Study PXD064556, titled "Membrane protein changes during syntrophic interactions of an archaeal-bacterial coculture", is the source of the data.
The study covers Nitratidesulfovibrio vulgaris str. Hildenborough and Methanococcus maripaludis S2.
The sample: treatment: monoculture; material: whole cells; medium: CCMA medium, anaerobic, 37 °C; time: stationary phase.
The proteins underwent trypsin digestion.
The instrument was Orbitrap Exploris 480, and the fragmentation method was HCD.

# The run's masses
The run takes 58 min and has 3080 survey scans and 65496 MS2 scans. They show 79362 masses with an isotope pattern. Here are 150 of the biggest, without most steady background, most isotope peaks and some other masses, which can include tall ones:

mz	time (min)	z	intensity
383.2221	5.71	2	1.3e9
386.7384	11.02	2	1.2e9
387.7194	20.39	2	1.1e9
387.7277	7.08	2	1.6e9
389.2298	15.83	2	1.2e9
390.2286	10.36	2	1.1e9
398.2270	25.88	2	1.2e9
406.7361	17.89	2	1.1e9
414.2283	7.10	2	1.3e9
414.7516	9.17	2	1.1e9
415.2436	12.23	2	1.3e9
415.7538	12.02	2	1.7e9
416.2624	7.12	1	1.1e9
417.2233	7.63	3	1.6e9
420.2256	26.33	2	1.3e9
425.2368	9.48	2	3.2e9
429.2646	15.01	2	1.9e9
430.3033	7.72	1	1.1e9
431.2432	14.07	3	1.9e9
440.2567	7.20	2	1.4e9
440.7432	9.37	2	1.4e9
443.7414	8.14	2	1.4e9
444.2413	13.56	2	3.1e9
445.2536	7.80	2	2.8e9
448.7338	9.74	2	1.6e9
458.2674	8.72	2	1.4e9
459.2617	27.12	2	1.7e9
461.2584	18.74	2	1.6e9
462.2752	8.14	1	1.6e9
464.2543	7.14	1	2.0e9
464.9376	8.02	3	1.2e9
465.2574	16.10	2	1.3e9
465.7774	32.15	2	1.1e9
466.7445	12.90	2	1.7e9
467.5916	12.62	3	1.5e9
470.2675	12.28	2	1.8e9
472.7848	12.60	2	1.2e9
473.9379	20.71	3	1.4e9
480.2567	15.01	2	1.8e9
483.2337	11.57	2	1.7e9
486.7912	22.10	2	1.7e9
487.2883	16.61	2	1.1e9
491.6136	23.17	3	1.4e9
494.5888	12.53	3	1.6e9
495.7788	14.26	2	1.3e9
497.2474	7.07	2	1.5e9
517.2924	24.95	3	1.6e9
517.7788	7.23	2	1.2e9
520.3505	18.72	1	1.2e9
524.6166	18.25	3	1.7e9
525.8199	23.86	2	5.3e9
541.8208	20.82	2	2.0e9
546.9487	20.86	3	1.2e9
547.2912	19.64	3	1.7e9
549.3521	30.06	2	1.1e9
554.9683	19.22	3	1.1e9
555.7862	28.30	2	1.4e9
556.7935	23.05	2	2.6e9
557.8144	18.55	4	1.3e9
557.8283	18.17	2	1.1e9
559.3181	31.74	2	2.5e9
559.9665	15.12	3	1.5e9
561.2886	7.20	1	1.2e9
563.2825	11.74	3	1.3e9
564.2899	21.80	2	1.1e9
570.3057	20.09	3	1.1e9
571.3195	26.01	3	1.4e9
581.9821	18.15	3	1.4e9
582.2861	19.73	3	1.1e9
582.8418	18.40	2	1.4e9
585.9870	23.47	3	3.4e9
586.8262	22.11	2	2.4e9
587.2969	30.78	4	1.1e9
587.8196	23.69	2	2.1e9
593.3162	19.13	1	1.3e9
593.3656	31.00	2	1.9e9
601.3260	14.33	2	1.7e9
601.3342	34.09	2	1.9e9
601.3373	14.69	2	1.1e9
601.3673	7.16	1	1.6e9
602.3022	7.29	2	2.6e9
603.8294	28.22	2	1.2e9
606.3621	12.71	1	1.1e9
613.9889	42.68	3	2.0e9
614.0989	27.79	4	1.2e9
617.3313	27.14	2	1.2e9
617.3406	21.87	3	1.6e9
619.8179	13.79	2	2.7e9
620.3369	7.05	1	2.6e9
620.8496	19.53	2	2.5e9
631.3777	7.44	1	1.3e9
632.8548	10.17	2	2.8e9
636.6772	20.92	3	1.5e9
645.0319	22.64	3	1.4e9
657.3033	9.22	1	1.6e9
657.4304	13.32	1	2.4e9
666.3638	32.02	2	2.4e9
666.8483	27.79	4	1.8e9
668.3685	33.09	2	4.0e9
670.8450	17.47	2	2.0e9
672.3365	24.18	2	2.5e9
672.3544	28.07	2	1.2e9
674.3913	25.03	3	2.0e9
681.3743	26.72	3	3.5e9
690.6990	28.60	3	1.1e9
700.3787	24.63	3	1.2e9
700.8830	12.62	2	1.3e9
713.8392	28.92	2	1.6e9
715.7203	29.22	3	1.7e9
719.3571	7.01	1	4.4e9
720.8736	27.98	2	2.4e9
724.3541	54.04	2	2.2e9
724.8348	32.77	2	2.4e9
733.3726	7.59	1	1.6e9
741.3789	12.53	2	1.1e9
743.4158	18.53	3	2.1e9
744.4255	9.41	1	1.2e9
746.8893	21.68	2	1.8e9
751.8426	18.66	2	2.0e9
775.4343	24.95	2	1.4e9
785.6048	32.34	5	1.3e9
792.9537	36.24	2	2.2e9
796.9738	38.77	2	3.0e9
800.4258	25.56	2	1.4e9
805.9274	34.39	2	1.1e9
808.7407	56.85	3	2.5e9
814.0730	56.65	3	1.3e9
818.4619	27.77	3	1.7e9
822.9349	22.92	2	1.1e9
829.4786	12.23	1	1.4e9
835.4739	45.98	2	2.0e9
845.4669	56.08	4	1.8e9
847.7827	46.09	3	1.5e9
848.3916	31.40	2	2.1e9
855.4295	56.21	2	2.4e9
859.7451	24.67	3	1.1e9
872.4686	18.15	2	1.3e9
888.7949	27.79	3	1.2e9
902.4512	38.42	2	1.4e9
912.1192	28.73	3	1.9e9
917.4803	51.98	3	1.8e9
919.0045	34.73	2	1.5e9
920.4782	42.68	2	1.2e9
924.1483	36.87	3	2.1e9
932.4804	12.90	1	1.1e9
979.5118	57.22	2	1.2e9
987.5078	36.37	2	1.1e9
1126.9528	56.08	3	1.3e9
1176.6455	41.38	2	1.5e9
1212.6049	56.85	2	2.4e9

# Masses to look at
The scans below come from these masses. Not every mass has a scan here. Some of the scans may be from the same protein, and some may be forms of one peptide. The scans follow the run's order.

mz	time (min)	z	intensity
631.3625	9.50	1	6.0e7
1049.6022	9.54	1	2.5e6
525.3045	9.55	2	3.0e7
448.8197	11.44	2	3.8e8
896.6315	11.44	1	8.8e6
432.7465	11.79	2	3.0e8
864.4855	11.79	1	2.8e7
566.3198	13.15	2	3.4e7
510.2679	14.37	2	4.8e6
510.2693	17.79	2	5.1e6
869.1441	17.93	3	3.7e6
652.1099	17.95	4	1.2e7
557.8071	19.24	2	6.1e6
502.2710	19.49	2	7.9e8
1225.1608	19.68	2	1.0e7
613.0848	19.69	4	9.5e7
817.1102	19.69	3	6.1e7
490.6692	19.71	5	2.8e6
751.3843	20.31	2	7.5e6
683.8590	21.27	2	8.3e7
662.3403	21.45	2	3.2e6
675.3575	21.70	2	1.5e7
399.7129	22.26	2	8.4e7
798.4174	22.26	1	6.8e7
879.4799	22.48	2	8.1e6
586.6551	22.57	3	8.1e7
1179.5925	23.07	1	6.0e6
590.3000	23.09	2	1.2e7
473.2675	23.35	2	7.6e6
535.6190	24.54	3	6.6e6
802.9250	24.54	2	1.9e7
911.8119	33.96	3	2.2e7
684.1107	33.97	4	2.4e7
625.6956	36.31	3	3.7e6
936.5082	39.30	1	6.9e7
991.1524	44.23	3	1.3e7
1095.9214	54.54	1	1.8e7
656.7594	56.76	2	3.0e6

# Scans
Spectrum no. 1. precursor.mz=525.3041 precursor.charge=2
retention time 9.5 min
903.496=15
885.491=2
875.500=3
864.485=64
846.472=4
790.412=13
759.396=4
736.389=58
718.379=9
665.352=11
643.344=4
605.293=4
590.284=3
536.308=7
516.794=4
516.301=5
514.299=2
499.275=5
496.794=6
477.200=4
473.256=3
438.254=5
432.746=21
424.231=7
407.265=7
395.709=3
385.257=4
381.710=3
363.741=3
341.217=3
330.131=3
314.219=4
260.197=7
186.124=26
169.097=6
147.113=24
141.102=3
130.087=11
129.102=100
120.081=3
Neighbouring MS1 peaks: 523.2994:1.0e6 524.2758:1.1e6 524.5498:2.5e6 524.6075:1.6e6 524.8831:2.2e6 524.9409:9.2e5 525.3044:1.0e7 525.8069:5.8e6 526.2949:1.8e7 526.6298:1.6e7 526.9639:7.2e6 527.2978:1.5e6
Leading candidate: GKKAEEFLK
ID confidence: 0.99
From: Large ribosomal subunit protein uL5 (rpl5, Q6LXE0)
Labelled peaks: 129.102 y1-H2O; 864.485 y7; 736.389 y6; 186.124 b2; 147.113 y1; 432.746 y7++; 903.496 b8; 790.412 b7; 665.352 y5; 130.087 y1-NH3; 718.379 y6-H2O; 260.197 y2; 407.265 y3; 536.308 y4; 424.231 y7-NH3++; 169.097 b2-NH3; 496.794 y8++; 516.301 p-H2O++; 516.794 p-NH3++; 477.200 int(AEEF); 385.257 b4; 314.219 b3; 643.344 b6; 846.472 y7-H2O; 120.081 imm(F); 330.131 int(AEE); 395.709 b7++; 875.500 a8; 514.299 b5; 885.491 b8-H2O

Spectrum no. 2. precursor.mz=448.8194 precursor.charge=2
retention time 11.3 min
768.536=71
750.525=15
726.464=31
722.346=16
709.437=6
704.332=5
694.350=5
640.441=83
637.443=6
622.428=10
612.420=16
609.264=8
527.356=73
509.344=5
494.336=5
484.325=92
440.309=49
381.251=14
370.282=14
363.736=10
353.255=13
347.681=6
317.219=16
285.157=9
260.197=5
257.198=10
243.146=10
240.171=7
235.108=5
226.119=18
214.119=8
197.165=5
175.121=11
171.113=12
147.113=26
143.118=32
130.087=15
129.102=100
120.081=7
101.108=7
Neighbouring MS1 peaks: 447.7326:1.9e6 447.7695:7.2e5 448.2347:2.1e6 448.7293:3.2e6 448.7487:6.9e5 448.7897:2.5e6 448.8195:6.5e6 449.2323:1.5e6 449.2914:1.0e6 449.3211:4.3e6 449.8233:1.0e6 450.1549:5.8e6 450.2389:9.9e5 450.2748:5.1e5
Leading candidate: KKLPIGLK
ID confidence: 0.99
From: Large ribosomal subunit protein uL5 (rpl5, Q6LXE0)
Labelled peaks: 129.102 y1-H2O; 640.441 y6; 527.356 y5; 768.536 y7; 440.309 p-NH3++; 143.118 int(IG-CO); 147.113 y1; 317.219 y3; 130.087 y1-NH3; 750.525 b7; 370.282 b3; 381.251 int(LPIG); 353.255 b3-NH3; 171.113 int(IG); 257.198 b2; 240.171 b2-NH3; 101.108 a1; 637.443 b6; 260.197 y2

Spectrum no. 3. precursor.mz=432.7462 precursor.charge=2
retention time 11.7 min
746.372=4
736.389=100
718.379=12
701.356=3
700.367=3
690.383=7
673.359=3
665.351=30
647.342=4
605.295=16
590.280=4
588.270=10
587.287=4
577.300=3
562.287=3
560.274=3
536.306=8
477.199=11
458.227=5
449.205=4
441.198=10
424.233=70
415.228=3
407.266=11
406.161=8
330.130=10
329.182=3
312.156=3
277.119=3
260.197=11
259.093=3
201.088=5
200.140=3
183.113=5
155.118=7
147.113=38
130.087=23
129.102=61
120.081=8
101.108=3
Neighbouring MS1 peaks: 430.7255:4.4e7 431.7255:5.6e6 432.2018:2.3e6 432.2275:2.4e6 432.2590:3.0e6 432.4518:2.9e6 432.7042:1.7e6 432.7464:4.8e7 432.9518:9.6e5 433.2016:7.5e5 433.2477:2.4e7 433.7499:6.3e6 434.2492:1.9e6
Against scan 1, the neutral mass is about 185.12 Da lighter. Shared peaks include scan 1's y1, y2, y3, y4, y5 and y6. Shifted by that mass: that scan's b4 to 200.140 (b2 here), b5 to 329.182 (b3 here), b6 to 458.227 (b4 here), b7 to 605.295 (b5 here), b8 to 718.379 (b6 here).
Leading candidate: KAEEFLK
ID confidence: 0.99
From: Large ribosomal subunit protein uL5 (rpl5, Q6LXE0)
Labelled peaks: 736.389 y6; 424.233 p-NH3++; 129.102 y1-H2O; 147.113 y1; 665.351 y5; 130.087 y1-NH3; 605.295 b5; 718.379 b6; 260.197 y2; 477.199 int(AEEF); 407.266 y3; 330.130 int(AEE); 588.270 b5-NH3; 441.198 b4-NH3; 120.081 imm(F); 406.161 int(EEF); 536.306 y4; 690.383 a6; 183.113 b2-NH3; 458.227 b4; 201.088 int(AE); 647.342 y5-H2O; 587.287 b5-H2O; 701.356 b6-NH3; 101.108 a1; 700.367 b6-H2O; 312.156 b3-NH3; 259.093 int(EE); 577.300 a5; 200.140 b2; 277.119 int(EF); 329.182 b3

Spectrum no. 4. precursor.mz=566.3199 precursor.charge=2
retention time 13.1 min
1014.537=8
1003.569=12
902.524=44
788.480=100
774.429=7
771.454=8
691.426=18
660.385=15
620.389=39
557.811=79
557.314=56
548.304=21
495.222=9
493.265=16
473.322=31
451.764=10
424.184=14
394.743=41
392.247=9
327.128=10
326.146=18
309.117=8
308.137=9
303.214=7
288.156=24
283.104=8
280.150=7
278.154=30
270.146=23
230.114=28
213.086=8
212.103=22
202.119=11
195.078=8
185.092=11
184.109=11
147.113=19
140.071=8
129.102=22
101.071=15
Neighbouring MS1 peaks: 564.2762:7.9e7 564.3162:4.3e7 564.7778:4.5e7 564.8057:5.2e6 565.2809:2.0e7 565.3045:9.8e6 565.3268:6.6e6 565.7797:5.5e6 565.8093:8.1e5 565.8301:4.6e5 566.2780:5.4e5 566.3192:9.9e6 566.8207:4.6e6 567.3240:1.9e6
Leading candidate: QTNPAFGIRK
ID confidence: 0.99
From: Large ribosomal subunit protein uL5 (rpl5, Q6LXE0)
Labelled peaks: 788.480 y7; 557.314 p-H2O++; 902.524 y8; 394.743 y7++; 620.389 y5; 473.322 y4; 230.114 b2; 212.103 b2-H2O; 129.102 y1-H2O; 147.113 y1; 326.146 b3-H2O; 691.426 y6; 493.265 b9++; 101.071 a1; 424.184 b4-NH3; 1003.569 y9; 202.119 a2; 327.128 b3-NH3; 451.764 y8++; 495.222 b5-NH3; 213.086 b2-NH3; 771.454 y7-NH3; 303.214 y2

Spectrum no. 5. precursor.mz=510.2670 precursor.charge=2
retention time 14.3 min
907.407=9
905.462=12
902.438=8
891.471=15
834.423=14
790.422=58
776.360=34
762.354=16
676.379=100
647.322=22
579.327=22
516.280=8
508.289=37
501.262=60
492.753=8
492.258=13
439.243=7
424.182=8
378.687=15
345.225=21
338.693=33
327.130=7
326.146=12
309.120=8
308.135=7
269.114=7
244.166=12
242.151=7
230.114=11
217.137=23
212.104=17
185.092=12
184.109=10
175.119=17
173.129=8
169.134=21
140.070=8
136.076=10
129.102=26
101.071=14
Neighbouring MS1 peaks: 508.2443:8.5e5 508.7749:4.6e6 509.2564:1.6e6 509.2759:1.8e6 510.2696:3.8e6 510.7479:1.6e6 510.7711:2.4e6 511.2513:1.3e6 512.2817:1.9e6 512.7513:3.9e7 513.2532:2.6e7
Leading candidate: no peptide assigned

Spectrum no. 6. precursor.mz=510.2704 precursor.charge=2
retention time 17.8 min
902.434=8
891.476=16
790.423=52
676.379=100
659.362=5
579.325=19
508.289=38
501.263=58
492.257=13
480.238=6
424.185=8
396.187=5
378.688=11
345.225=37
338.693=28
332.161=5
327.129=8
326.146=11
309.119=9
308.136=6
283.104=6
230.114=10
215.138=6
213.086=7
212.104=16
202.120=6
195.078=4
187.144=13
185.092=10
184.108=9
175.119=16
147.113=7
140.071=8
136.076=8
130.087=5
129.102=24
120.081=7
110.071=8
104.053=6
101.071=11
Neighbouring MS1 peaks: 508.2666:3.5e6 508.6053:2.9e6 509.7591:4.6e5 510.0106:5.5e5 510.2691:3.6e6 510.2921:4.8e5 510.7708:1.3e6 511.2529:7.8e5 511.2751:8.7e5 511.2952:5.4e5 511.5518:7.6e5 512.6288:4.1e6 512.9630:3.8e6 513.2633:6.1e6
Leading candidate: unassigned

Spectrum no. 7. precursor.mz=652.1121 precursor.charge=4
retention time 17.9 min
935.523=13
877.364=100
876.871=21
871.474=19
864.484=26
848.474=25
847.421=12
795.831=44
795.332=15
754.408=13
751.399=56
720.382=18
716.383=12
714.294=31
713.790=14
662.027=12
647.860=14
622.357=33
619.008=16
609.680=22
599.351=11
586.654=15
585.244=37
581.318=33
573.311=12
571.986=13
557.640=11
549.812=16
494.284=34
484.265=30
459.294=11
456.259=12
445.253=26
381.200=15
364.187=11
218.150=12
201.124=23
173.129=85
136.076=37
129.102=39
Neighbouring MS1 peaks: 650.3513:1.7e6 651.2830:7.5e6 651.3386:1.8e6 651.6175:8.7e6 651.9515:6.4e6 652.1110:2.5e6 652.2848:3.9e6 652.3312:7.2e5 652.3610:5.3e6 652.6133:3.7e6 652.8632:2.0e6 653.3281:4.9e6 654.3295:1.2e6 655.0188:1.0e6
Leading candidate: RSHIPEKHLVTKDEAIEYIQAK
ID confidence: 0.99
From: Large ribosomal subunit protein uL5 (rpl5, Q6LXE0)
Labelled peaks: 751.399 y6; 129.102 y1-H2O; 136.076 imm(Y); 494.284 b4; 622.357 y5; 581.318 b15+++; 484.265 b8-H2O++; 864.484 y7; 848.474 b7; 201.124 y2-NH3; 871.474 b15++; 720.382 b6; 619.008 b16+++; 549.812 b9++; 586.654 y15+++; 381.200 b3; 935.523 y8; 754.408 y13++; 716.383 b18+++; 662.027 b17+++; 218.150 y2; 557.640 b14+++; 599.351 b10++; 459.294 y4

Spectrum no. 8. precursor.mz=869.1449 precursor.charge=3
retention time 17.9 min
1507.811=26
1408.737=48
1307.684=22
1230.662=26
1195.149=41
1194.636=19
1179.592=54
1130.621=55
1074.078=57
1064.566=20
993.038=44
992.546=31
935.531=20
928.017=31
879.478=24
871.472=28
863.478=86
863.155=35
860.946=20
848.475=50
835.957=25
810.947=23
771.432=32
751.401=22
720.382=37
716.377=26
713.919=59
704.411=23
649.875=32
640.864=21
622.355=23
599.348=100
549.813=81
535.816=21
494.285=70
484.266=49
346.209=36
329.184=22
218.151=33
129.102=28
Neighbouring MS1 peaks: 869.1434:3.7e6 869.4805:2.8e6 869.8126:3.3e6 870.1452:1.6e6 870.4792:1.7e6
Same neutral mass as scan 7, in a different charge state and at about the same time. The peaks in common include that scan's b7, b9++, b10++, b15++, y2, y5, y6 and y8.
Leading candidate: RSHIPEKHLVTKDEAIEYIQAK
ID confidence: 0.99
From: Large ribosomal subunit protein uL5 (rpl5, Q6LXE0)
Labelled peaks: 599.348 b10++; 863.478 p-NH3+++; 549.813 b9++; 494.285 b4; 713.919 b12++; 1074.078 b18++; 1130.621 b19++; 1179.592 y10; 848.475 b7; 484.266 b8-H2O++; 1408.737 y12; 720.382 b6; 346.209 y3; 218.151 y2; 649.875 b11++; 771.432 b13++; 928.017 b16++; 992.546 b17++; 871.472 b15++; 129.102 y1-H2O; 1507.811 y13; 835.957 b14++; 879.478 y15++; 622.355 y5; 810.947 y14++; 704.411 int(PEKHLV); 329.184 y3-NH3; 751.401 y6; 1307.684 y11; 640.864 b11-H2O++; 1064.566 y9; 935.531 y8; 1194.636 b20++

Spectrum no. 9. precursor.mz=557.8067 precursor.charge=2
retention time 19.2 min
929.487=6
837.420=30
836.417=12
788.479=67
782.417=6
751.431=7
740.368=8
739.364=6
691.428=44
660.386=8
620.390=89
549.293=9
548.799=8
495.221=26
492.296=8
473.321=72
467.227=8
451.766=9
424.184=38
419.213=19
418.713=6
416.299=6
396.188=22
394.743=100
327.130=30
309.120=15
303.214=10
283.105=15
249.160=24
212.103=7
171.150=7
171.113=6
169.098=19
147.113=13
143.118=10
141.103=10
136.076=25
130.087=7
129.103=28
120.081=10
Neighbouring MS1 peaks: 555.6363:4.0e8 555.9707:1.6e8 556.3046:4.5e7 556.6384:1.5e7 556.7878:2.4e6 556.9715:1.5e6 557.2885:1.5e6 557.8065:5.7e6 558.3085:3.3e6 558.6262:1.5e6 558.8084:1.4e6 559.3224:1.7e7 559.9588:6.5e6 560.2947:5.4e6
Against scan 4, the neutral mass is about 17.03 Da lighter. Shared peaks include that scan's y1, y2, y4, y5, y6, y7, y7++ and y8++.
Leading candidate: [Gln->pyro-Glu]-QTNPAFGIRK
ID confidence: 0.99
From: Large ribosomal subunit protein uL5 (rpl5, Q6LXE0)
Labelled peaks: 394.743 y7++; 620.390 y5; 473.321 y4; 788.479 y7; 691.428 y6; 424.184 b4; 327.130 b3; 129.103 y1-H2O; 495.221 b5; 396.188 a4; 169.098 int(PA); 309.120 b3-H2O; 147.113 y1; 141.103 int(PA-CO); 120.081 imm(F); 143.118 int(GI-CO); 303.214 y2; 549.293 p-NH3++; 451.766 y8++; 467.227 a5; 548.799 p-H2O++; 130.087 y1-NH3; 212.103 int(NP); 171.113 int(GI); 416.299 y3

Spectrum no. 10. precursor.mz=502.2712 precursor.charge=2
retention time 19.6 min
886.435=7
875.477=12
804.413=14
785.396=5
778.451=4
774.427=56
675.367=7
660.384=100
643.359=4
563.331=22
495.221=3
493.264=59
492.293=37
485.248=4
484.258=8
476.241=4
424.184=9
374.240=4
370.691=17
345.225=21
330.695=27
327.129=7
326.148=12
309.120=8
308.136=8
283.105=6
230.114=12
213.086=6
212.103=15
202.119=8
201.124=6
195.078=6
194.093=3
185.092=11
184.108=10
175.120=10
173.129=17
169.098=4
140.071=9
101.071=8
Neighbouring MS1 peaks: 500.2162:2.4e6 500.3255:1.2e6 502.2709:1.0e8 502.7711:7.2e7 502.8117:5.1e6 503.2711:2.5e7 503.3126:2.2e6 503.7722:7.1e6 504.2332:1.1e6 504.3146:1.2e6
Against scan 4, this peptide measures about 128.10 Da lighter. The peaks in common include scan 4's b2. Shifted by that mass: that scan's y2 to 175.120 (y1 here), y4 to 345.225 (y3 here), y5 to 492.293 (y4 here), y6 to 563.331 (y5 here), y7 to 660.384 (y6 here).
Leading candidate: QTNPAFGIR
ID confidence: 0.99
From: Large ribosomal subunit protein uL5 (rpl5, Q6LXE0)
Labelled peaks: 660.384 y6; 493.264 p-H2O++; 774.427 y7; 492.293 y4; 330.695 y6++; 563.331 y5; 345.225 y3; 212.103 b2-H2O; 230.114 b2; 875.477 y8; 326.148 b3-H2O; 175.120 y1; 424.184 b4-NH3; 101.071 a1; 202.119 a2; 327.129 b3-NH3; 213.086 b2-NH3; 643.359 y6-NH3; 169.098 int(PA); 495.221 b5-NH3

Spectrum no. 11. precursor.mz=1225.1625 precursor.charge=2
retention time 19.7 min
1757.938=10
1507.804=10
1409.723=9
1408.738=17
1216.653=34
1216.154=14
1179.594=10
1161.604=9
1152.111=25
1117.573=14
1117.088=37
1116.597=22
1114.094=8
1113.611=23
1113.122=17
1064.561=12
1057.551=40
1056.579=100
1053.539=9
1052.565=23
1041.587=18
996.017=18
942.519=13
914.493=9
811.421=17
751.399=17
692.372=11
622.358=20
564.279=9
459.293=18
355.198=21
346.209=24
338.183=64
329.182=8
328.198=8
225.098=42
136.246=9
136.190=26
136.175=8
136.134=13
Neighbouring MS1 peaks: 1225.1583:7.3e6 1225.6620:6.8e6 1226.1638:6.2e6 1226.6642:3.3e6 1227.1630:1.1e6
Relative to scan 8, the neutral mass is about 156.10 Da lighter. Recurring here: that scan's y3, y5, y6, y9, y10, y12 and y13. Shifted by that mass, divided by the ion's charge: that scan's b4 to 338.183 (b3 here), b6 to 564.279 (b5 here), b7 to 692.372 (b6 here), b17++ to 914.493 (b16++ here), b18++ to 996.017 (b17++ here).
Leading candidate: SHIPEKHLVTKDEAIEYIQAK
ID confidence: 0.99
From: Large ribosomal subunit protein uL5 (rpl5, Q6LXE0)
Labelled peaks: 1056.579 y18++; 338.183 b3; 225.098 b2; 1216.653 p-NH3++; 1152.111 b20++; 346.209 y3; 1052.565 b18++; 1116.597 b19++; 355.198 int(PEK); 622.358 y5; 1041.587 b9; 459.293 y4; 996.017 b17++; 751.399 y6; 1408.738 y12; 1113.122 y19++; 811.421 b7-H2O; 1216.154 p-H2O++; 942.519 b8; 1064.561 y9; 692.372 b6; 1179.594 y10; 1507.804 y13; 1757.938 y15; 914.493 b16++; 564.279 b5; 328.198 y3-H2O; 329.182 y3-NH3

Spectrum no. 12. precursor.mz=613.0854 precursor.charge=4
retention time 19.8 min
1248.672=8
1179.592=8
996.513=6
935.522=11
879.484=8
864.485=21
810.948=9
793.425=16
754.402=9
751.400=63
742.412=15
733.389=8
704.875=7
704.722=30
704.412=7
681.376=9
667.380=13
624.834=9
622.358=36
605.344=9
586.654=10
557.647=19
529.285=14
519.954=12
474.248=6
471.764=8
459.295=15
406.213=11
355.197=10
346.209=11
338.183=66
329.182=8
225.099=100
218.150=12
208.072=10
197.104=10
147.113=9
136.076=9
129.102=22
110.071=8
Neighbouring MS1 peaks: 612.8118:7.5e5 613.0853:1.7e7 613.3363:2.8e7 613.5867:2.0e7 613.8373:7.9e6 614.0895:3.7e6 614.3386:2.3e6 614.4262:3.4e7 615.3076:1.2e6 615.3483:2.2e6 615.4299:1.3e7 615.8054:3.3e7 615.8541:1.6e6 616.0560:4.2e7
Same neutral mass as scan 11, at another charge and at about the same time. The peaks in common include scan 11's b2, b3, y3, y4, y5, y6 and y10.
Leading candidate: SHIPEKHLVTKDEAIEYIQAK
ID confidence: 0.99
From: Large ribosomal subunit protein uL5 (rpl5, Q6LXE0)
Labelled peaks: 225.099 b2; 338.183 b3; 751.400 y6; 622.358 y5; 704.722 y18+++; 129.102 y1-H2O; 864.485 y7; 793.425 b14++; 742.412 y19+++; 459.295 y4; 529.285 b14+++; 218.150 y2; 406.213 b7-H2O++; 346.209 y3; 935.522 y8; 355.197 int(PEK); 586.654 y15+++; 197.104 a2; 810.948 y14++; 136.076 imm(Y); 605.344 int(PEKHL); 147.113 y1; 754.402 y13++; 733.389 y6-H2O; 110.071 imm(H); 329.182 y3-NH3; 879.484 y15++; 471.764 b8++; 1179.592 y10; 704.875 y12++; 704.412 int(PEKHLV)

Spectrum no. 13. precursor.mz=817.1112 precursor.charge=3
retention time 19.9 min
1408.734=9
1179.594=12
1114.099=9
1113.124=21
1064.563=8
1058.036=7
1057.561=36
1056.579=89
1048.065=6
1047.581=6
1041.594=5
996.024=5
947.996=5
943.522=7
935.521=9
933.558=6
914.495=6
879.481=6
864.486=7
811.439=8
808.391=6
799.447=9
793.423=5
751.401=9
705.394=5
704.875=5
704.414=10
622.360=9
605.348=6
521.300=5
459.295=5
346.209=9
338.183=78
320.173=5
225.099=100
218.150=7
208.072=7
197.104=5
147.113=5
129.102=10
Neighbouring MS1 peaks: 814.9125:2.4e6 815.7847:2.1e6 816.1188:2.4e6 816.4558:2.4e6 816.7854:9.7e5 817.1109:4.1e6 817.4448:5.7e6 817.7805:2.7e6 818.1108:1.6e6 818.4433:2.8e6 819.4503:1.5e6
Same neutral mass as scan 12, at another charge and at about the same time. Recurring here: scan 12's y4, y5, y6, y7, y8, y10, y12++ and y15++.
Leading candidate: SHIPEKHLVTKDEAIEYIQAK
ID confidence: 0.99
From: Large ribosomal subunit protein uL5 (rpl5, Q6LXE0)
Labelled peaks: 225.099 b2; 1056.579 y18++; 338.183 b3; 1113.124 y19++; 1179.594 y10; 129.102 y1-H2O; 704.414 int(PEKHLV); 1408.734 y12; 622.360 y5; 751.401 y6; 935.521 y8; 346.209 y3; 811.439 p-NH3+++; 1064.563 y9; 943.522 y16++; 864.486 y7; 218.150 y2; 1048.065 y18-NH3++; 1047.581 y18-H2O++; 914.495 b16++; 879.481 y15++; 521.300 b9++; 459.295 y4; 996.024 b17++; 197.104 a2; 147.113 y1; 793.423 b14++; 320.173 b3-H2O; 1041.594 b9; 704.875 y12++

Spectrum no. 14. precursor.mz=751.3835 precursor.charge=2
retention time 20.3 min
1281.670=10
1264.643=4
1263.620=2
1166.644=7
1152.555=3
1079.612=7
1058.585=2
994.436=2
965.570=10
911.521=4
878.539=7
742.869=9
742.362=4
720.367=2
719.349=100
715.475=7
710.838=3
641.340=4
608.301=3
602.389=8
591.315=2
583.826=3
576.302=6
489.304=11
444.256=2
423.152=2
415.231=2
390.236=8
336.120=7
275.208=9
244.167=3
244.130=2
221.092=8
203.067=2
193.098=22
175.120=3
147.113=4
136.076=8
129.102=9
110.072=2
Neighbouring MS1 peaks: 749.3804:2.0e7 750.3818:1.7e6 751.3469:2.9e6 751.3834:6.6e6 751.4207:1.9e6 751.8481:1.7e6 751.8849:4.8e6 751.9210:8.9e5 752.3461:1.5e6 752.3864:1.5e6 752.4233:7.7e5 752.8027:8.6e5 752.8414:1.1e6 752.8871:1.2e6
Leading candidate: GYDSNSYLIVDKK
ID confidence: 0.99
From: Metallo-beta-lactamase domain-containing protein (MMP0118, Q6M100)
Labelled peaks: 193.098 a2; 489.304 y4; 965.570 y8; 1281.670 y11; 742.869 p-NH3++; 275.208 y2; 129.102 y1-H2O; 390.236 y3; 221.092 b2; 136.076 imm(Y); 602.389 y5; 715.475 y6; 1166.644 y10; 878.539 y7; 1079.612 y9; 336.120 b3; 1264.643 y11-NH3; 147.113 y1; 641.340 y11++; 583.826 y10++; 244.130 int(DK); 423.152 b4; 203.067 int(DS)

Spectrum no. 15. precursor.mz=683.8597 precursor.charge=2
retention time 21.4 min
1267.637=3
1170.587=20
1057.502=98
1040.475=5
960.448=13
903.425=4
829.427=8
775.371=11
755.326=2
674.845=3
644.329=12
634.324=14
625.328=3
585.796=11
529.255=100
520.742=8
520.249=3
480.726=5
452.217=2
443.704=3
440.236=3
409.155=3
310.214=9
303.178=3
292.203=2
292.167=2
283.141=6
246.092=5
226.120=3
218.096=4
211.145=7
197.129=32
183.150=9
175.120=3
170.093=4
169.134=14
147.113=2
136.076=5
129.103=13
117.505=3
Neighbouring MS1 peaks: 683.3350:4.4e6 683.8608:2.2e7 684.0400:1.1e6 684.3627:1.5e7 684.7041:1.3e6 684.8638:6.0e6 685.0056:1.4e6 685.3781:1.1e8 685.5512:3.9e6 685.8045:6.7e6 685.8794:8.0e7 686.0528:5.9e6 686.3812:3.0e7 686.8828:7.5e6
Leading candidate: no peptide assigned

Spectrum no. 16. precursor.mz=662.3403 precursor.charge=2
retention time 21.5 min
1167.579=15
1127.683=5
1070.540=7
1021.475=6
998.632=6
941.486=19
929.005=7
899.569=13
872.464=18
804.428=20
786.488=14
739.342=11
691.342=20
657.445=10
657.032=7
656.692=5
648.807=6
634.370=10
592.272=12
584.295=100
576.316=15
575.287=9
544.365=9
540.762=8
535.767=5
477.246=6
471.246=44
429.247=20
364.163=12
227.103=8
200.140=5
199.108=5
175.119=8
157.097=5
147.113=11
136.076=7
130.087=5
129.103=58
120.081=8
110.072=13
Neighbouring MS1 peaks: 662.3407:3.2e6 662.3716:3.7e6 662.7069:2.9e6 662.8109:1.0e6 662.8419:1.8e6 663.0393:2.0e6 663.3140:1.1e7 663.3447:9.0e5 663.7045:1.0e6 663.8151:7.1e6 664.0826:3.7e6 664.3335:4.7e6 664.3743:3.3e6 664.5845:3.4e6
Leading candidate: GVPEHIDFPGQK
ID confidence: 0.99
From: Large ribosomal subunit protein uL5 (rpl5, Q6LXE0)
Labelled peaks: 584.295 y10++; 129.103 a2; 471.246 y8++; 691.342 y6; 804.428 y7; 429.247 y4; 941.486 y8; 576.316 y5; 1167.579 y10; 110.072 imm(H); 364.163 int(PEH); 592.272 int(PEHID); 147.113 y1; 739.342 int(PEHIDF); 575.287 y10-H2O++; 227.103 int(PE); 120.081 imm(F); 477.246 int(PEHI); 535.767 y9++; 199.108 int(PE-CO); 130.087 y1-NH3; 157.097 b2

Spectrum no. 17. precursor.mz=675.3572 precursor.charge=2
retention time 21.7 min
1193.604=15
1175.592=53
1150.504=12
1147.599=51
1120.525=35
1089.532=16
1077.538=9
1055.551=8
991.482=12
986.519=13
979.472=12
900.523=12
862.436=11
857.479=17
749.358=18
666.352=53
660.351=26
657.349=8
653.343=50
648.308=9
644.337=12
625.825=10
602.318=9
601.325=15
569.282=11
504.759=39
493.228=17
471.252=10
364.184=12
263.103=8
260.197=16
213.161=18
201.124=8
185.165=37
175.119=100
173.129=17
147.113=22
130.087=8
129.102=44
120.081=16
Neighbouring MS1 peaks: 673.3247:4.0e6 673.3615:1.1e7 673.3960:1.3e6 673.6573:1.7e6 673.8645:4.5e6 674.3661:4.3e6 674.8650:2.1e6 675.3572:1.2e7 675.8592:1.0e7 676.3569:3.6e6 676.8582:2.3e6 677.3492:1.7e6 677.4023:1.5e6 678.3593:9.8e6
Leading candidate: VIEELTGQSPVR, carrying a sodium ion in place of a proton (+21.982 Da) at an undetermined site
ID confidence: 0.90
From: Large ribosomal subunit protein uL5 (rpl5, Q6LXE0)
Labelled peaks: 175.119 y1; 1175.592 b11; 666.352 p-H2O++; 1147.599 a11; 185.165 a2; 1120.525 y10-NH3; 213.161 b2; 857.479 y8; 493.228 b4; 986.519 y9; 364.184 b3; 979.472 b9; 569.282 y10++; 625.825 y11++

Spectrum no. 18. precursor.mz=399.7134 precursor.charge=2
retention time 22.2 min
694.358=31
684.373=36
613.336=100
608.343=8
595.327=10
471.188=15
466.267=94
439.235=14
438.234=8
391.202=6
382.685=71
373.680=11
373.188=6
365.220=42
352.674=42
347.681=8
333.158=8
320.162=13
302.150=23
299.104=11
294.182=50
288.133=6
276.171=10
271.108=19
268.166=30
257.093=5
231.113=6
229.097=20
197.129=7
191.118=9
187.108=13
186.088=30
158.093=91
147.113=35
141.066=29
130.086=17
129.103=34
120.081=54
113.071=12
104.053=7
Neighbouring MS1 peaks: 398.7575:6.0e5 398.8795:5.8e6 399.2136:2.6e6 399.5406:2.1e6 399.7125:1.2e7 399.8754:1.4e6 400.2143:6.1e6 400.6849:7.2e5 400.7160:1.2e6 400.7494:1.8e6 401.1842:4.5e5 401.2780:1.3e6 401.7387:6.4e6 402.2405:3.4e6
Leading candidate: NAFTAFK
ID confidence: 0.99
From: Large ribosomal subunit protein uL5 (rpl5, Q6LXE0)
Labelled peaks: 613.336 y5; 466.267 y4; 158.093 a2; 120.081 imm(F); 294.182 y2; 365.220 y3; 684.373 y6; 147.113 y1; 129.103 y1-H2O; 186.088 b2; 302.150 int(AFT-H2O); 130.086 y1-NH3; 320.162 int(AFT); 276.171 y2-H2O; 595.327 y5-H2O; 333.158 b3; 391.202 p-NH3++

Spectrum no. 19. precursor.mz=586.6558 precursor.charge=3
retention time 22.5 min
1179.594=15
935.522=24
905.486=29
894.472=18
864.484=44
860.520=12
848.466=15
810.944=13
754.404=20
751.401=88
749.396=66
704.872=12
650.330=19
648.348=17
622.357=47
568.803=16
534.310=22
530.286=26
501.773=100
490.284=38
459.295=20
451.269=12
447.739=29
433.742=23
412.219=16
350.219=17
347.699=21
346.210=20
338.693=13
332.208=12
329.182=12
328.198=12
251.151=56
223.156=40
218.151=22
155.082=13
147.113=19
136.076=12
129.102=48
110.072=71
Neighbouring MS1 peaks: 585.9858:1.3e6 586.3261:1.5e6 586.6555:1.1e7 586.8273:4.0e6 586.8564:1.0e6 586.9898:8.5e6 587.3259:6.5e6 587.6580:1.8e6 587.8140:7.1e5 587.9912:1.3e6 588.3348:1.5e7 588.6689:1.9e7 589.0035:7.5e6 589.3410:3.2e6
Against scan 11, the neutral mass is about 691.36 Da lighter. The peaks in common include scan 11's y3, y4, y5, y6 and y10. Shifted by that mass, divided by the ion's charge: that scan's b8 to 251.151 (b2 here), b9 to 350.219 (b3 here), b16++ to 568.803 (b10++ here), b17++ to 650.330 (b11++ here).
Leading candidate: HLVTKDEAIEYIQAK
ID confidence: 0.99
From: Large ribosomal subunit protein uL5 (rpl5, Q6LXE0)
Labelled peaks: 751.401 y6; 110.072 imm(H); 251.151 b2; 129.102 y1-H2O; 622.357 y5; 864.484 y7; 223.156 a2; 447.739 b8++; 935.522 y8; 218.151 y2; 347.699 b6++; 346.210 y3; 754.404 y13++; 459.295 y4; 147.113 y1; 650.330 b11++; 894.472 b8; 350.219 b3; 568.803 b10++; 412.219 b7++; 1179.594 y10; 338.693 b6-H2O++; 810.944 y14++; 451.269 b4; 329.182 y3-NH3; 136.076 imm(Y); 332.208 b3-H2O; 704.872 y12++; 328.198 y3-H2O
Further peaks fit a co-eluting peptide: LGPGVTNPYVR, 2+, precursor 586.83. Ions: 648.348 y5; 749.396 y6; 848.466 y7; 905.486 y8

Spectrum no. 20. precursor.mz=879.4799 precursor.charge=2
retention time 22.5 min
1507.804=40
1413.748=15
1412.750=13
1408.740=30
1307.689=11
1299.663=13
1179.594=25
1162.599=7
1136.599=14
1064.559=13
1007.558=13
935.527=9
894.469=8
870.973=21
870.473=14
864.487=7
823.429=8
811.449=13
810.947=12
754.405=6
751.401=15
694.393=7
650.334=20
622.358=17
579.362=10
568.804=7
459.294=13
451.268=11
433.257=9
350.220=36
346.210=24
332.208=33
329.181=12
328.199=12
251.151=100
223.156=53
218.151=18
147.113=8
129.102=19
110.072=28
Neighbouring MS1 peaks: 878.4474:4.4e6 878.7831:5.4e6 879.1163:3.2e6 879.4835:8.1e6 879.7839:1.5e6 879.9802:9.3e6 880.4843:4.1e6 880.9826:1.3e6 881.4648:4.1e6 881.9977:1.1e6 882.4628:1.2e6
Same neutral mass as scan 19, in a different charge state and at about the same time. Shared peaks include scan 19's y4, y5, y6, y7, y8, y10, y13++ and y14++.
Leading candidate: HLVTKDEAIEYIQAK
ID confidence: 0.99
From: Large ribosomal subunit protein uL5 (rpl5, Q6LXE0)
Labelled peaks: 251.151 b2; 223.156 a2; 1507.804 y13; 350.220 b3; 332.208 b3-H2O; 1408.740 y12; 110.072 imm(H); 1179.594 y10; 346.210 y3; 870.973 p-NH3++; 650.334 b11++; 129.102 y1-H2O; 218.151 y2; 622.358 y5; 1413.748 b12 isotope; 751.401 y6; 870.473 p-H2O++; 1136.599 b10; 1007.558 b9; 1412.750 b12; 811.449 y14++ isotope; 1064.559 y9; 459.294 y4; 1299.663 b11; 329.181 y3-NH3; 810.947 y14++; 328.199 y3-H2O; 1307.689 y11; 451.268 b4; 579.362 b5; 935.527 y8; 433.257 b4-H2O; 894.469 b8; 147.113 y1; 823.429 b7; 694.393 b6; 864.487 y7; 568.804 b10++; 754.405 y13++

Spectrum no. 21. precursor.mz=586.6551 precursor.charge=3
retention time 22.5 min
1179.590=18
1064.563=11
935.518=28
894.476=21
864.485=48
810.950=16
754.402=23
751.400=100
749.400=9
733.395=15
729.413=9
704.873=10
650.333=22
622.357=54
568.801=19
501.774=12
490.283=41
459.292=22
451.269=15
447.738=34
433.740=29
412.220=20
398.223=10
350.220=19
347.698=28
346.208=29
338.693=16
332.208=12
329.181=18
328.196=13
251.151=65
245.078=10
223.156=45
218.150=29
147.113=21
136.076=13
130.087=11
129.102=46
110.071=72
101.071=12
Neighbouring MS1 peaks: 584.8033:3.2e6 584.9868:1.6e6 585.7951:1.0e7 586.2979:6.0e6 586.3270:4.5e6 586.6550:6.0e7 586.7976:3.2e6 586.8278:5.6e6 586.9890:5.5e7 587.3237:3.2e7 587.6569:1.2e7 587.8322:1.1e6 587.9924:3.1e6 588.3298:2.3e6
Same neutral mass as scan 20, in a different charge state and at about the same time. Shared peaks include that scan's y5, y6, y7, y8, y9, y10, y13++ and y14++.
Leading candidate: HLVTKDEAIEYIQAK
ID confidence: 0.99
From: Large ribosomal subunit protein uL5 (rpl5, Q6LXE0)
Labelled peaks: 751.400 y6; 110.071 imm(H); 251.151 b2; 622.357 y5; 864.485 y7; 129.102 y1-H2O; 223.156 a2; 447.738 b8++; 346.208 y3; 218.150 y2; 935.518 y8; 347.698 b6++; 754.402 y13++; 459.292 y4; 650.333 b11++; 894.476 b8; 147.113 y1; 412.220 b7++; 568.801 b10++; 350.220 b3; 329.181 y3-NH3; 1179.590 y10; 338.693 b6-H2O++; 810.950 y14++; 451.269 b4; 733.395 y6-H2O; 328.196 y3-H2O; 136.076 imm(Y); 332.208 b3-H2O; 101.071 imm(Q); 1064.563 y9; 130.087 y1-NH3; 704.873 y12++; 245.078 int(DE)

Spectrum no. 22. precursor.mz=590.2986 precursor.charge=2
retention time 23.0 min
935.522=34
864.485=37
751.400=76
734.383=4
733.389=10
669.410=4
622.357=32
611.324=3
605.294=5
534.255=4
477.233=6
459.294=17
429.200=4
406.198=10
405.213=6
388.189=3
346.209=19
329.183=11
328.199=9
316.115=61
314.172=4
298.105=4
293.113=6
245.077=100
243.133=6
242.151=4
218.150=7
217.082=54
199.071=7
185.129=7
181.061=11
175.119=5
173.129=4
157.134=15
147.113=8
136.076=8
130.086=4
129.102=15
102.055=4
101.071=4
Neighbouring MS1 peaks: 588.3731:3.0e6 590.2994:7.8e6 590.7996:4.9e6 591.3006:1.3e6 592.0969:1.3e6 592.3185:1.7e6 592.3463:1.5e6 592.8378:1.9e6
Compared with scan 21, the neutral mass is about 578.36 Da lighter. Shared peaks include scan 21's y1, y2, y3, y4, y5, y6, y7 and y8. Moved by the same mass: scan 21's b8 to 316.115 (b3 here).
Leading candidate: DEAIEYIQAK
ID confidence: 0.99
From: Large ribosomal subunit protein uL5 (rpl5, Q6LXE0)
Labelled peaks: 245.077 b2; 751.400 y6; 316.115 b3; 217.082 a2; 864.485 y7; 935.522 y8; 622.357 y5; 346.209 y3; 459.294 y4; 129.102 y1-H2O; 157.134 int(AI-CO); 329.183 y3-NH3; 733.389 y6-H2O; 406.198 int(IEY); 328.199 y3-H2O; 136.076 imm(Y); 147.113 y1; 218.150 y2; 185.129 int(AI); 405.213 int(YIQ); 477.233 int(AIEY); 293.113 int(EY); 243.133 int(IE); 242.151 int(IQ); 429.200 b4; 101.071 imm(Q); 314.172 int(EAI); 130.086 y1-NH3; 534.255 int(EYIQ); 298.105 b3-H2O; 102.055 imm(E); 388.189 int(IEY-H2O)

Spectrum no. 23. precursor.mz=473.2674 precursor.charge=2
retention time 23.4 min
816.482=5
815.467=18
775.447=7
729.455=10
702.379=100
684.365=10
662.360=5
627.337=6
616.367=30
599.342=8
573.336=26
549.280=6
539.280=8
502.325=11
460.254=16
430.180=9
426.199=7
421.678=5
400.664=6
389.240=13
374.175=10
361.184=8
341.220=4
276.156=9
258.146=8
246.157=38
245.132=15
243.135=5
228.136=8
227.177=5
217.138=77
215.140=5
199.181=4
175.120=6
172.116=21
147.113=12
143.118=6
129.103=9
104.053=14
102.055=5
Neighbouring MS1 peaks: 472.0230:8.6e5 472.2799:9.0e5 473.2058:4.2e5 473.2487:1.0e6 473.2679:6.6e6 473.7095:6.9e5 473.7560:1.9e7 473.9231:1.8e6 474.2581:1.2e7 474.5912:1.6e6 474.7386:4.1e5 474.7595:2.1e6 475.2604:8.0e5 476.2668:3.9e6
Leading candidate: ESINLLEK
ID confidence: 0.99
From: Metallo-beta-lactamase domain-containing protein (MMP0118, Q6M100)
Labelled peaks: 616.367 y5; 389.240 y3; 147.113 y1; 502.325 y4; 729.455 y6; 129.103 y1-H2O; 276.156 y2; 599.342 y5-NH3; 258.146 y2-H2O; 539.280 b5-H2O; 426.199 b4-H2O; 102.055 a1; 816.482 y7; 341.220 int(INL)
Further peaks fit a co-eluting peptide: MIEIVDAR, 2+, precursor 473.76. Ions: 175.120 y1; 245.132 b2; 246.157 y2; 361.184 y3; 374.175 b3; 460.254 y4; 573.336 y5; 702.379 y6; 815.467 y7

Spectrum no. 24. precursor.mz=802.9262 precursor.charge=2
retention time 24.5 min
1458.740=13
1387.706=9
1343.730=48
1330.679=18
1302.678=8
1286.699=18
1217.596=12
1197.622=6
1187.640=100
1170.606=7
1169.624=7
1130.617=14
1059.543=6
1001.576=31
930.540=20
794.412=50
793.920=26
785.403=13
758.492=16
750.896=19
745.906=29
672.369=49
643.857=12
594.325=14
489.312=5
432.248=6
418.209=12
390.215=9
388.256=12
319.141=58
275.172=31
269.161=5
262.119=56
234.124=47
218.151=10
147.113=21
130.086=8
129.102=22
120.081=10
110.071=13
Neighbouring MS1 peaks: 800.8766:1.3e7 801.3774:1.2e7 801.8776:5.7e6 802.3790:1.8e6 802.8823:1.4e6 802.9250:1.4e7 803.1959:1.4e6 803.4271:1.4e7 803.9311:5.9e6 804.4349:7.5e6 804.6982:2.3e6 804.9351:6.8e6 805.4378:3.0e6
Leading candidate: NFGVGEAGDRLTIGAK
ID confidence: 0.99
From: Large ribosomal subunit protein uL5 (rpl5, Q6LXE0)
Labelled peaks: 1187.640 y12; 319.141 b3; 262.119 b2; 794.412 p-NH3++; 672.369 y14++; 1343.730 y14; 234.124 a2; 275.172 y3; 1001.576 y10; 745.906 y15++; 793.920 p-H2O++; 129.102 y1-H2O; 147.113 y1; 930.540 y9; 1286.699 y13; 1330.679 b13; 758.492 y7; 594.325 y12++; 1130.617 y11; 1458.740 b15; 1217.596 b12; 388.256 y4; 418.209 b4; 643.857 y13++; 218.151 y2; 120.081 imm(F); 390.215 a4; 1387.706 b14; 130.086 y1-NH3; 1302.678 a13; 1169.624 y12-H2O; 1170.606 y12-NH3

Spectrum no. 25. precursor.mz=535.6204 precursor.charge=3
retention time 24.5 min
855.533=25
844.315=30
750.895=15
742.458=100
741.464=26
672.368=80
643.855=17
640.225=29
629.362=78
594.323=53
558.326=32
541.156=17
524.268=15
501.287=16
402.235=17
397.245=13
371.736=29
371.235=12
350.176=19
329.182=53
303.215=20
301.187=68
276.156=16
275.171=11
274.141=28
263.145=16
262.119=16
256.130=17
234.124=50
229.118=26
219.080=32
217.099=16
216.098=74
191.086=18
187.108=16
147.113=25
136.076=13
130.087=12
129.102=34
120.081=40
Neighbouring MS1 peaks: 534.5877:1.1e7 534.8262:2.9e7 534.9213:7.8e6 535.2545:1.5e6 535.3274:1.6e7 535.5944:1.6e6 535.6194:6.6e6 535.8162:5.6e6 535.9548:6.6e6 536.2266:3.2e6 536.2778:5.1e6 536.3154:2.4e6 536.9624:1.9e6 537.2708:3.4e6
The same neutral mass as scan 24, at another charge and at about the same time. The peaks in common include scan 24's b2, y1, y3, y12++, y13++ and y14++.
Leading candidate: NFGVGEAGDRLTIGAK
ID confidence: 0.90
From: Large ribosomal subunit protein uL5 (rpl5, Q6LXE0)
Labelled peaks: 672.368 y14++; 594.323 y12++; 234.124 a2; 120.081 imm(F); 129.102 y1-H2O; 741.464 y7-NH3; 147.113 y1; 643.855 y13++; 501.287 y10++; 262.119 b2; 130.087 y1-NH3; 275.171 y3

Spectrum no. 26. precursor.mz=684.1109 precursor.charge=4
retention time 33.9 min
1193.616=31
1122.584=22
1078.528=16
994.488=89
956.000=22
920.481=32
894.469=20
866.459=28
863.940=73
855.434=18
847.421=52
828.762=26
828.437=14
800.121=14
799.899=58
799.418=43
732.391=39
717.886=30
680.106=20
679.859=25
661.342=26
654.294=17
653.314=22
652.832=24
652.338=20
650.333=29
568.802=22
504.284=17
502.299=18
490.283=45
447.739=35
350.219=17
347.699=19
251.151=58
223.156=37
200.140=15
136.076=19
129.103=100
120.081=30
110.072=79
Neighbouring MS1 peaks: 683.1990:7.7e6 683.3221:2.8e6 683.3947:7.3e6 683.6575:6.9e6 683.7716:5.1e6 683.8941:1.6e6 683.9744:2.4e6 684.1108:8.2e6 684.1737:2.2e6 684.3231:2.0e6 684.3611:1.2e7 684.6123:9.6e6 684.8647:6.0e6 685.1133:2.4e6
Compared with scan 19, the neutral mass is about 975.47 Da heavier. Recurring here: scan 19's b2, b3, b6++, b8, b8++, b10++ and b11++. Moved by the same mass: scan 19's y1 to 1122.584 (y9 here), y2 to 1193.616 (y10 here).
Leading candidate: HLVTKDEAIEYIQAKFDTEVVRE
ID confidence: 0.99
From: Large ribosomal subunit protein uL5 (rpl5, Q6LXE0)
Labelled peaks: 994.488 y8; 110.072 imm(H); 863.940 y14++; 251.151 b2; 847.421 y7; 799.418 y13++; 732.391 y6; 223.156 a2; 447.739 b8++; 920.481 y15++; 1193.616 y10; 717.886 y12++; 120.081 imm(F); 650.333 b11++; 661.342 y11++; 679.859 p-NH3++++; 652.832 y11-NH3++; 568.802 b10++; 1122.584 y9; 956.000 y16++; 652.338 y11-H2O++; 894.469 b8; 680.106 p-NH3++++ isotope; 136.076 imm(Y); 347.699 b6++; 502.299 y4; 504.284 b9++; 350.219 b3; 200.140 int(AK); 828.437 y21+++

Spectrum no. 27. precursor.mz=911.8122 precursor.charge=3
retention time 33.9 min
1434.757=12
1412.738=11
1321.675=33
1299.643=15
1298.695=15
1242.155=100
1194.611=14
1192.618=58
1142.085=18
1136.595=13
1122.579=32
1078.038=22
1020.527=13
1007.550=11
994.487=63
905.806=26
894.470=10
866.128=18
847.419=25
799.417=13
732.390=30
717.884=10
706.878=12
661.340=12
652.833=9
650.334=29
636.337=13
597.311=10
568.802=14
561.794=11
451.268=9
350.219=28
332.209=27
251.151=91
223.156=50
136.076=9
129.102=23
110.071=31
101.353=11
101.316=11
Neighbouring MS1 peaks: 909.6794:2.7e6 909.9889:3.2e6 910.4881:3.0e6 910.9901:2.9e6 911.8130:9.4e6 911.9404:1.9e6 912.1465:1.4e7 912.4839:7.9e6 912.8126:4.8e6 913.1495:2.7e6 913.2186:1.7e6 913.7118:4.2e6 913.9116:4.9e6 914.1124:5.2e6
Same neutral mass as scan 26, in a different charge state and at about the same time. Shared peaks include that scan's b11++, y6, y7, y8, y9, y11++, y12++ and y13++.
Leading candidate: HLVTKDEAIEYIQAKFDTEVVRE
ID confidence: 0.99
From: Large ribosomal subunit protein uL5 (rpl5, Q6LXE0)
Labelled peaks: 1242.155 y21++; 251.151 b2; 994.487 y8; 1192.618 y20++; 223.156 a2; 1321.675 y11; 1122.579 y9; 110.071 imm(H); 732.390 y6; 650.334 b11++; 350.219 b3; 332.209 b3-H2O; 905.806 p-H2O+++; 847.419 y7; 1078.038 y18++; 1142.085 y19++; 866.128 y22+++; 1298.695 y22++; 568.802 b10++; 799.417 y13++; 1136.595 b10; 1020.527 y17++; 1434.757 y12; 706.878 b12++; 661.340 y11++; 561.794 y9++; 1007.550 b9; 1412.738 b12; 717.884 y12++; 597.311 y10++; 894.470 b8; 451.268 b4; 136.076 imm(Y); 652.833 y11-NH3++

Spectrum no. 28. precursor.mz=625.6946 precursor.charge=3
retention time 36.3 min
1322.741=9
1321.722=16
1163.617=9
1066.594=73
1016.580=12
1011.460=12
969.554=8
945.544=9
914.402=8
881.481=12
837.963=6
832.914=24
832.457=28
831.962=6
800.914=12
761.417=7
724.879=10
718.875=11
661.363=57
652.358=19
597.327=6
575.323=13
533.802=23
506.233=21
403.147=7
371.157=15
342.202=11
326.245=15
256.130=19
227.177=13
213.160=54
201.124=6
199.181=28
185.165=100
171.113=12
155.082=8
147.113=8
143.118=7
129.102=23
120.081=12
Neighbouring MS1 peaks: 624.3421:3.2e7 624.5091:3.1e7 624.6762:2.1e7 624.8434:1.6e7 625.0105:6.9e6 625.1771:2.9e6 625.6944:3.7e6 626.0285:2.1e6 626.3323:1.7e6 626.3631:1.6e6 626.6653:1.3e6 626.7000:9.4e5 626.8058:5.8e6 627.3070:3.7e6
Leading candidate: VILIDPGTPGTFEFLKK
ID confidence: 0.90
From: Metallo-beta-lactamase domain-containing protein (MMP0118, Q6M100)
Labelled peaks: 185.165 a2; 1066.594 y9; 661.363 y12++; 213.160 b2; 199.181 int(IL-CO); 533.802 y9++; 129.102 y1-H2O; 256.130 int(PGT); 652.358 y12-H2O++; 1321.722 y12; 371.157 int(DPGT); 326.245 b3; 227.177 int(IL); 575.323 y10-H2O++; 120.081 imm(F); 718.875 y13++; 342.202 int(LID); 945.544 b10-H2O; 155.082 int(PG); 147.113 y1; 831.962 y15++
Further peaks fit a co-eluting peptide: IVTDADVM[Oxidation]AIAEDITKR, 3+, precursor 626.33. Ions: 761.417 y6; 832.457 y7; 1016.580 y9; 1163.617 y10

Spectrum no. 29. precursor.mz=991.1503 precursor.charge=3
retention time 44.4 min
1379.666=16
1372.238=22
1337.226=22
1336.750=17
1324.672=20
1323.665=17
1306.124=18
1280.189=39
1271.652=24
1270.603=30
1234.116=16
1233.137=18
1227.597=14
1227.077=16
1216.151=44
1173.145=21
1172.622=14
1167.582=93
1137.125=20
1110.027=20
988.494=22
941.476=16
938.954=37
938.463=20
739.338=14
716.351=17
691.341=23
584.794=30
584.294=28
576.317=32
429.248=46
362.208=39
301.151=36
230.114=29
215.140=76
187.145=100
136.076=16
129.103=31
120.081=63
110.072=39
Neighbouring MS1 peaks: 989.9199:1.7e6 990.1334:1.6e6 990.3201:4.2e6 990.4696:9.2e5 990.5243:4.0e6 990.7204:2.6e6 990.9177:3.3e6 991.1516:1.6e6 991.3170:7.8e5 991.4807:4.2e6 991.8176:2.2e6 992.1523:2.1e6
Against scan 16, this peptide measures about 1647.76 Da heavier. Shared peaks include that scan's y4, y5, y6, y8, y10 and y10++.
Leading candidate: TLFASSFDQVGNFSFGVPEHIDFPGQK
ID confidence: 0.90
From: Large ribosomal subunit protein uL5 (rpl5, Q6LXE0)
Labelled peaks: 187.145 a2; 1167.582 y10; 215.140 b2; 120.081 imm(F); 429.248 y4; 110.072 imm(H); 362.208 b3; 576.317 y5; 129.103 y1-H2O; 584.794 y10++ isotope; 584.294 y10++; 691.341 y6; 938.463 y17++; 1324.672 y12 isotope; 1323.665 y12; 941.476 y8; 739.338 int(PEHIDF)

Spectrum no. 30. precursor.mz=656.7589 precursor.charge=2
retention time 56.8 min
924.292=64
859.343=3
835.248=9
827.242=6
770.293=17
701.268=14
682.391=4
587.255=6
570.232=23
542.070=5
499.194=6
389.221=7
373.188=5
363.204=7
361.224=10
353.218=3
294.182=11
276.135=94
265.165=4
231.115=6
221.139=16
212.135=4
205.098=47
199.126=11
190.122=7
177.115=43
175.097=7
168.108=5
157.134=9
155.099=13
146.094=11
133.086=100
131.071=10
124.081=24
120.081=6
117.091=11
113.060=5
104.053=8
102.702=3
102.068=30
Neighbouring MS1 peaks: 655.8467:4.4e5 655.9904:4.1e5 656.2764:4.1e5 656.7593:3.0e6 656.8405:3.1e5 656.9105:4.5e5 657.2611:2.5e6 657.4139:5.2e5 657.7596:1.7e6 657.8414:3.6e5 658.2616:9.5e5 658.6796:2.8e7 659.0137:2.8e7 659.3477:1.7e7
Leading candidate: no reliable match

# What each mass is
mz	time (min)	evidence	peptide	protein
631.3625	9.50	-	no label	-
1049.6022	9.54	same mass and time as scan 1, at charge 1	GKKAEEFLK	rpl5
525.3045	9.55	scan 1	GKKAEEFLK	rpl5
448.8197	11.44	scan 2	KKLPIGLK	rpl5
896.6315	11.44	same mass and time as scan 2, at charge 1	KKLPIGLK	rpl5
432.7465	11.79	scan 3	KAEEFLK	rpl5
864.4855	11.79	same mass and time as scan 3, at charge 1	KAEEFLK	rpl5
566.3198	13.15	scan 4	QTNPAFGIRK	rpl5
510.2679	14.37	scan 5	no label	-
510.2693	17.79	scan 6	no label	-
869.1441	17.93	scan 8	RSHIPEKHLVTKDEAIEYIQAK	rpl5
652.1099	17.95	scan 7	RSHIPEKHLVTKDEAIEYIQAK	rpl5
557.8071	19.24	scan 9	[Gln->pyro-Glu]-QTNPAFGIRK	rpl5
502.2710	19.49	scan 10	QTNPAFGIR	rpl5
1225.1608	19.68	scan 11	SHIPEKHLVTKDEAIEYIQAK	rpl5
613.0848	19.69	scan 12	SHIPEKHLVTKDEAIEYIQAK	rpl5
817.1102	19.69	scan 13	SHIPEKHLVTKDEAIEYIQAK	rpl5
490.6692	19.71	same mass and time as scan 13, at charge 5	SHIPEKHLVTKDEAIEYIQAK	rpl5
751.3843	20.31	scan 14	GYDSNSYLIVDKK	Metallo-beta-lactamase domain-containing protein (Q6M100)
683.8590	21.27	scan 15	no label	-
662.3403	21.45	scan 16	GVPEHIDFPGQK	rpl5
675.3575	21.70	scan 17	VIEELTGQSPVR + a sodium ion in place of a proton (+21.982 Da) (site open)	rpl5
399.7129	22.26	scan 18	NAFTAFK	rpl5
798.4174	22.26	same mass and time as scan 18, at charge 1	NAFTAFK	rpl5
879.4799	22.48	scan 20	HLVTKDEAIEYIQAK	rpl5
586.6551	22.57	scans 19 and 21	HLVTKDEAIEYIQAK	rpl5
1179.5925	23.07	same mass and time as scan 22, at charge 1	DEAIEYIQAK	rpl5
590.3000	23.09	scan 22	DEAIEYIQAK	rpl5
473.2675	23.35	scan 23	ESINLLEK	Metallo-beta-lactamase domain-containing protein (Q6M100)
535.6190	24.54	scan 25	NFGVGEAGDRLTIGAK	rpl5
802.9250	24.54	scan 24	NFGVGEAGDRLTIGAK	rpl5
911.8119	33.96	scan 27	HLVTKDEAIEYIQAKFDTEVVRE	rpl5
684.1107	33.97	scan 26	HLVTKDEAIEYIQAKFDTEVVRE	rpl5
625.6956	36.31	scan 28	VILIDPGTPGTFEFLKK	Metallo-beta-lactamase domain-containing protein (Q6M100)
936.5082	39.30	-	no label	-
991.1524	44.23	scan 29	TLFASSFDQVGNFSFGVPEHIDFPGQK	rpl5
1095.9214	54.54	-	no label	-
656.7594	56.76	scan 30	no label	-

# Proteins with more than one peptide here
- Scans 1, 2, 3, 4, 7, 8, 9, 10, 11, 12, 13, 16, 17, 18, 19, 20, 21, 22, 24, 25, 26, 27 and 29: 15 peptides of Large ribosomal subunit protein uL5 (rpl5, Q6LXE0). These scans cover residues 23-50, 55-71, 76-91, 96-122 and 152-181 of its 181 residues.
- Scans 14, 23 and 28: 3 peptides of Metallo-beta-lactamase domain-containing protein (MMP0118, Q6M100). These scans cover residues 9-38 and 168-175 of its 205 residues.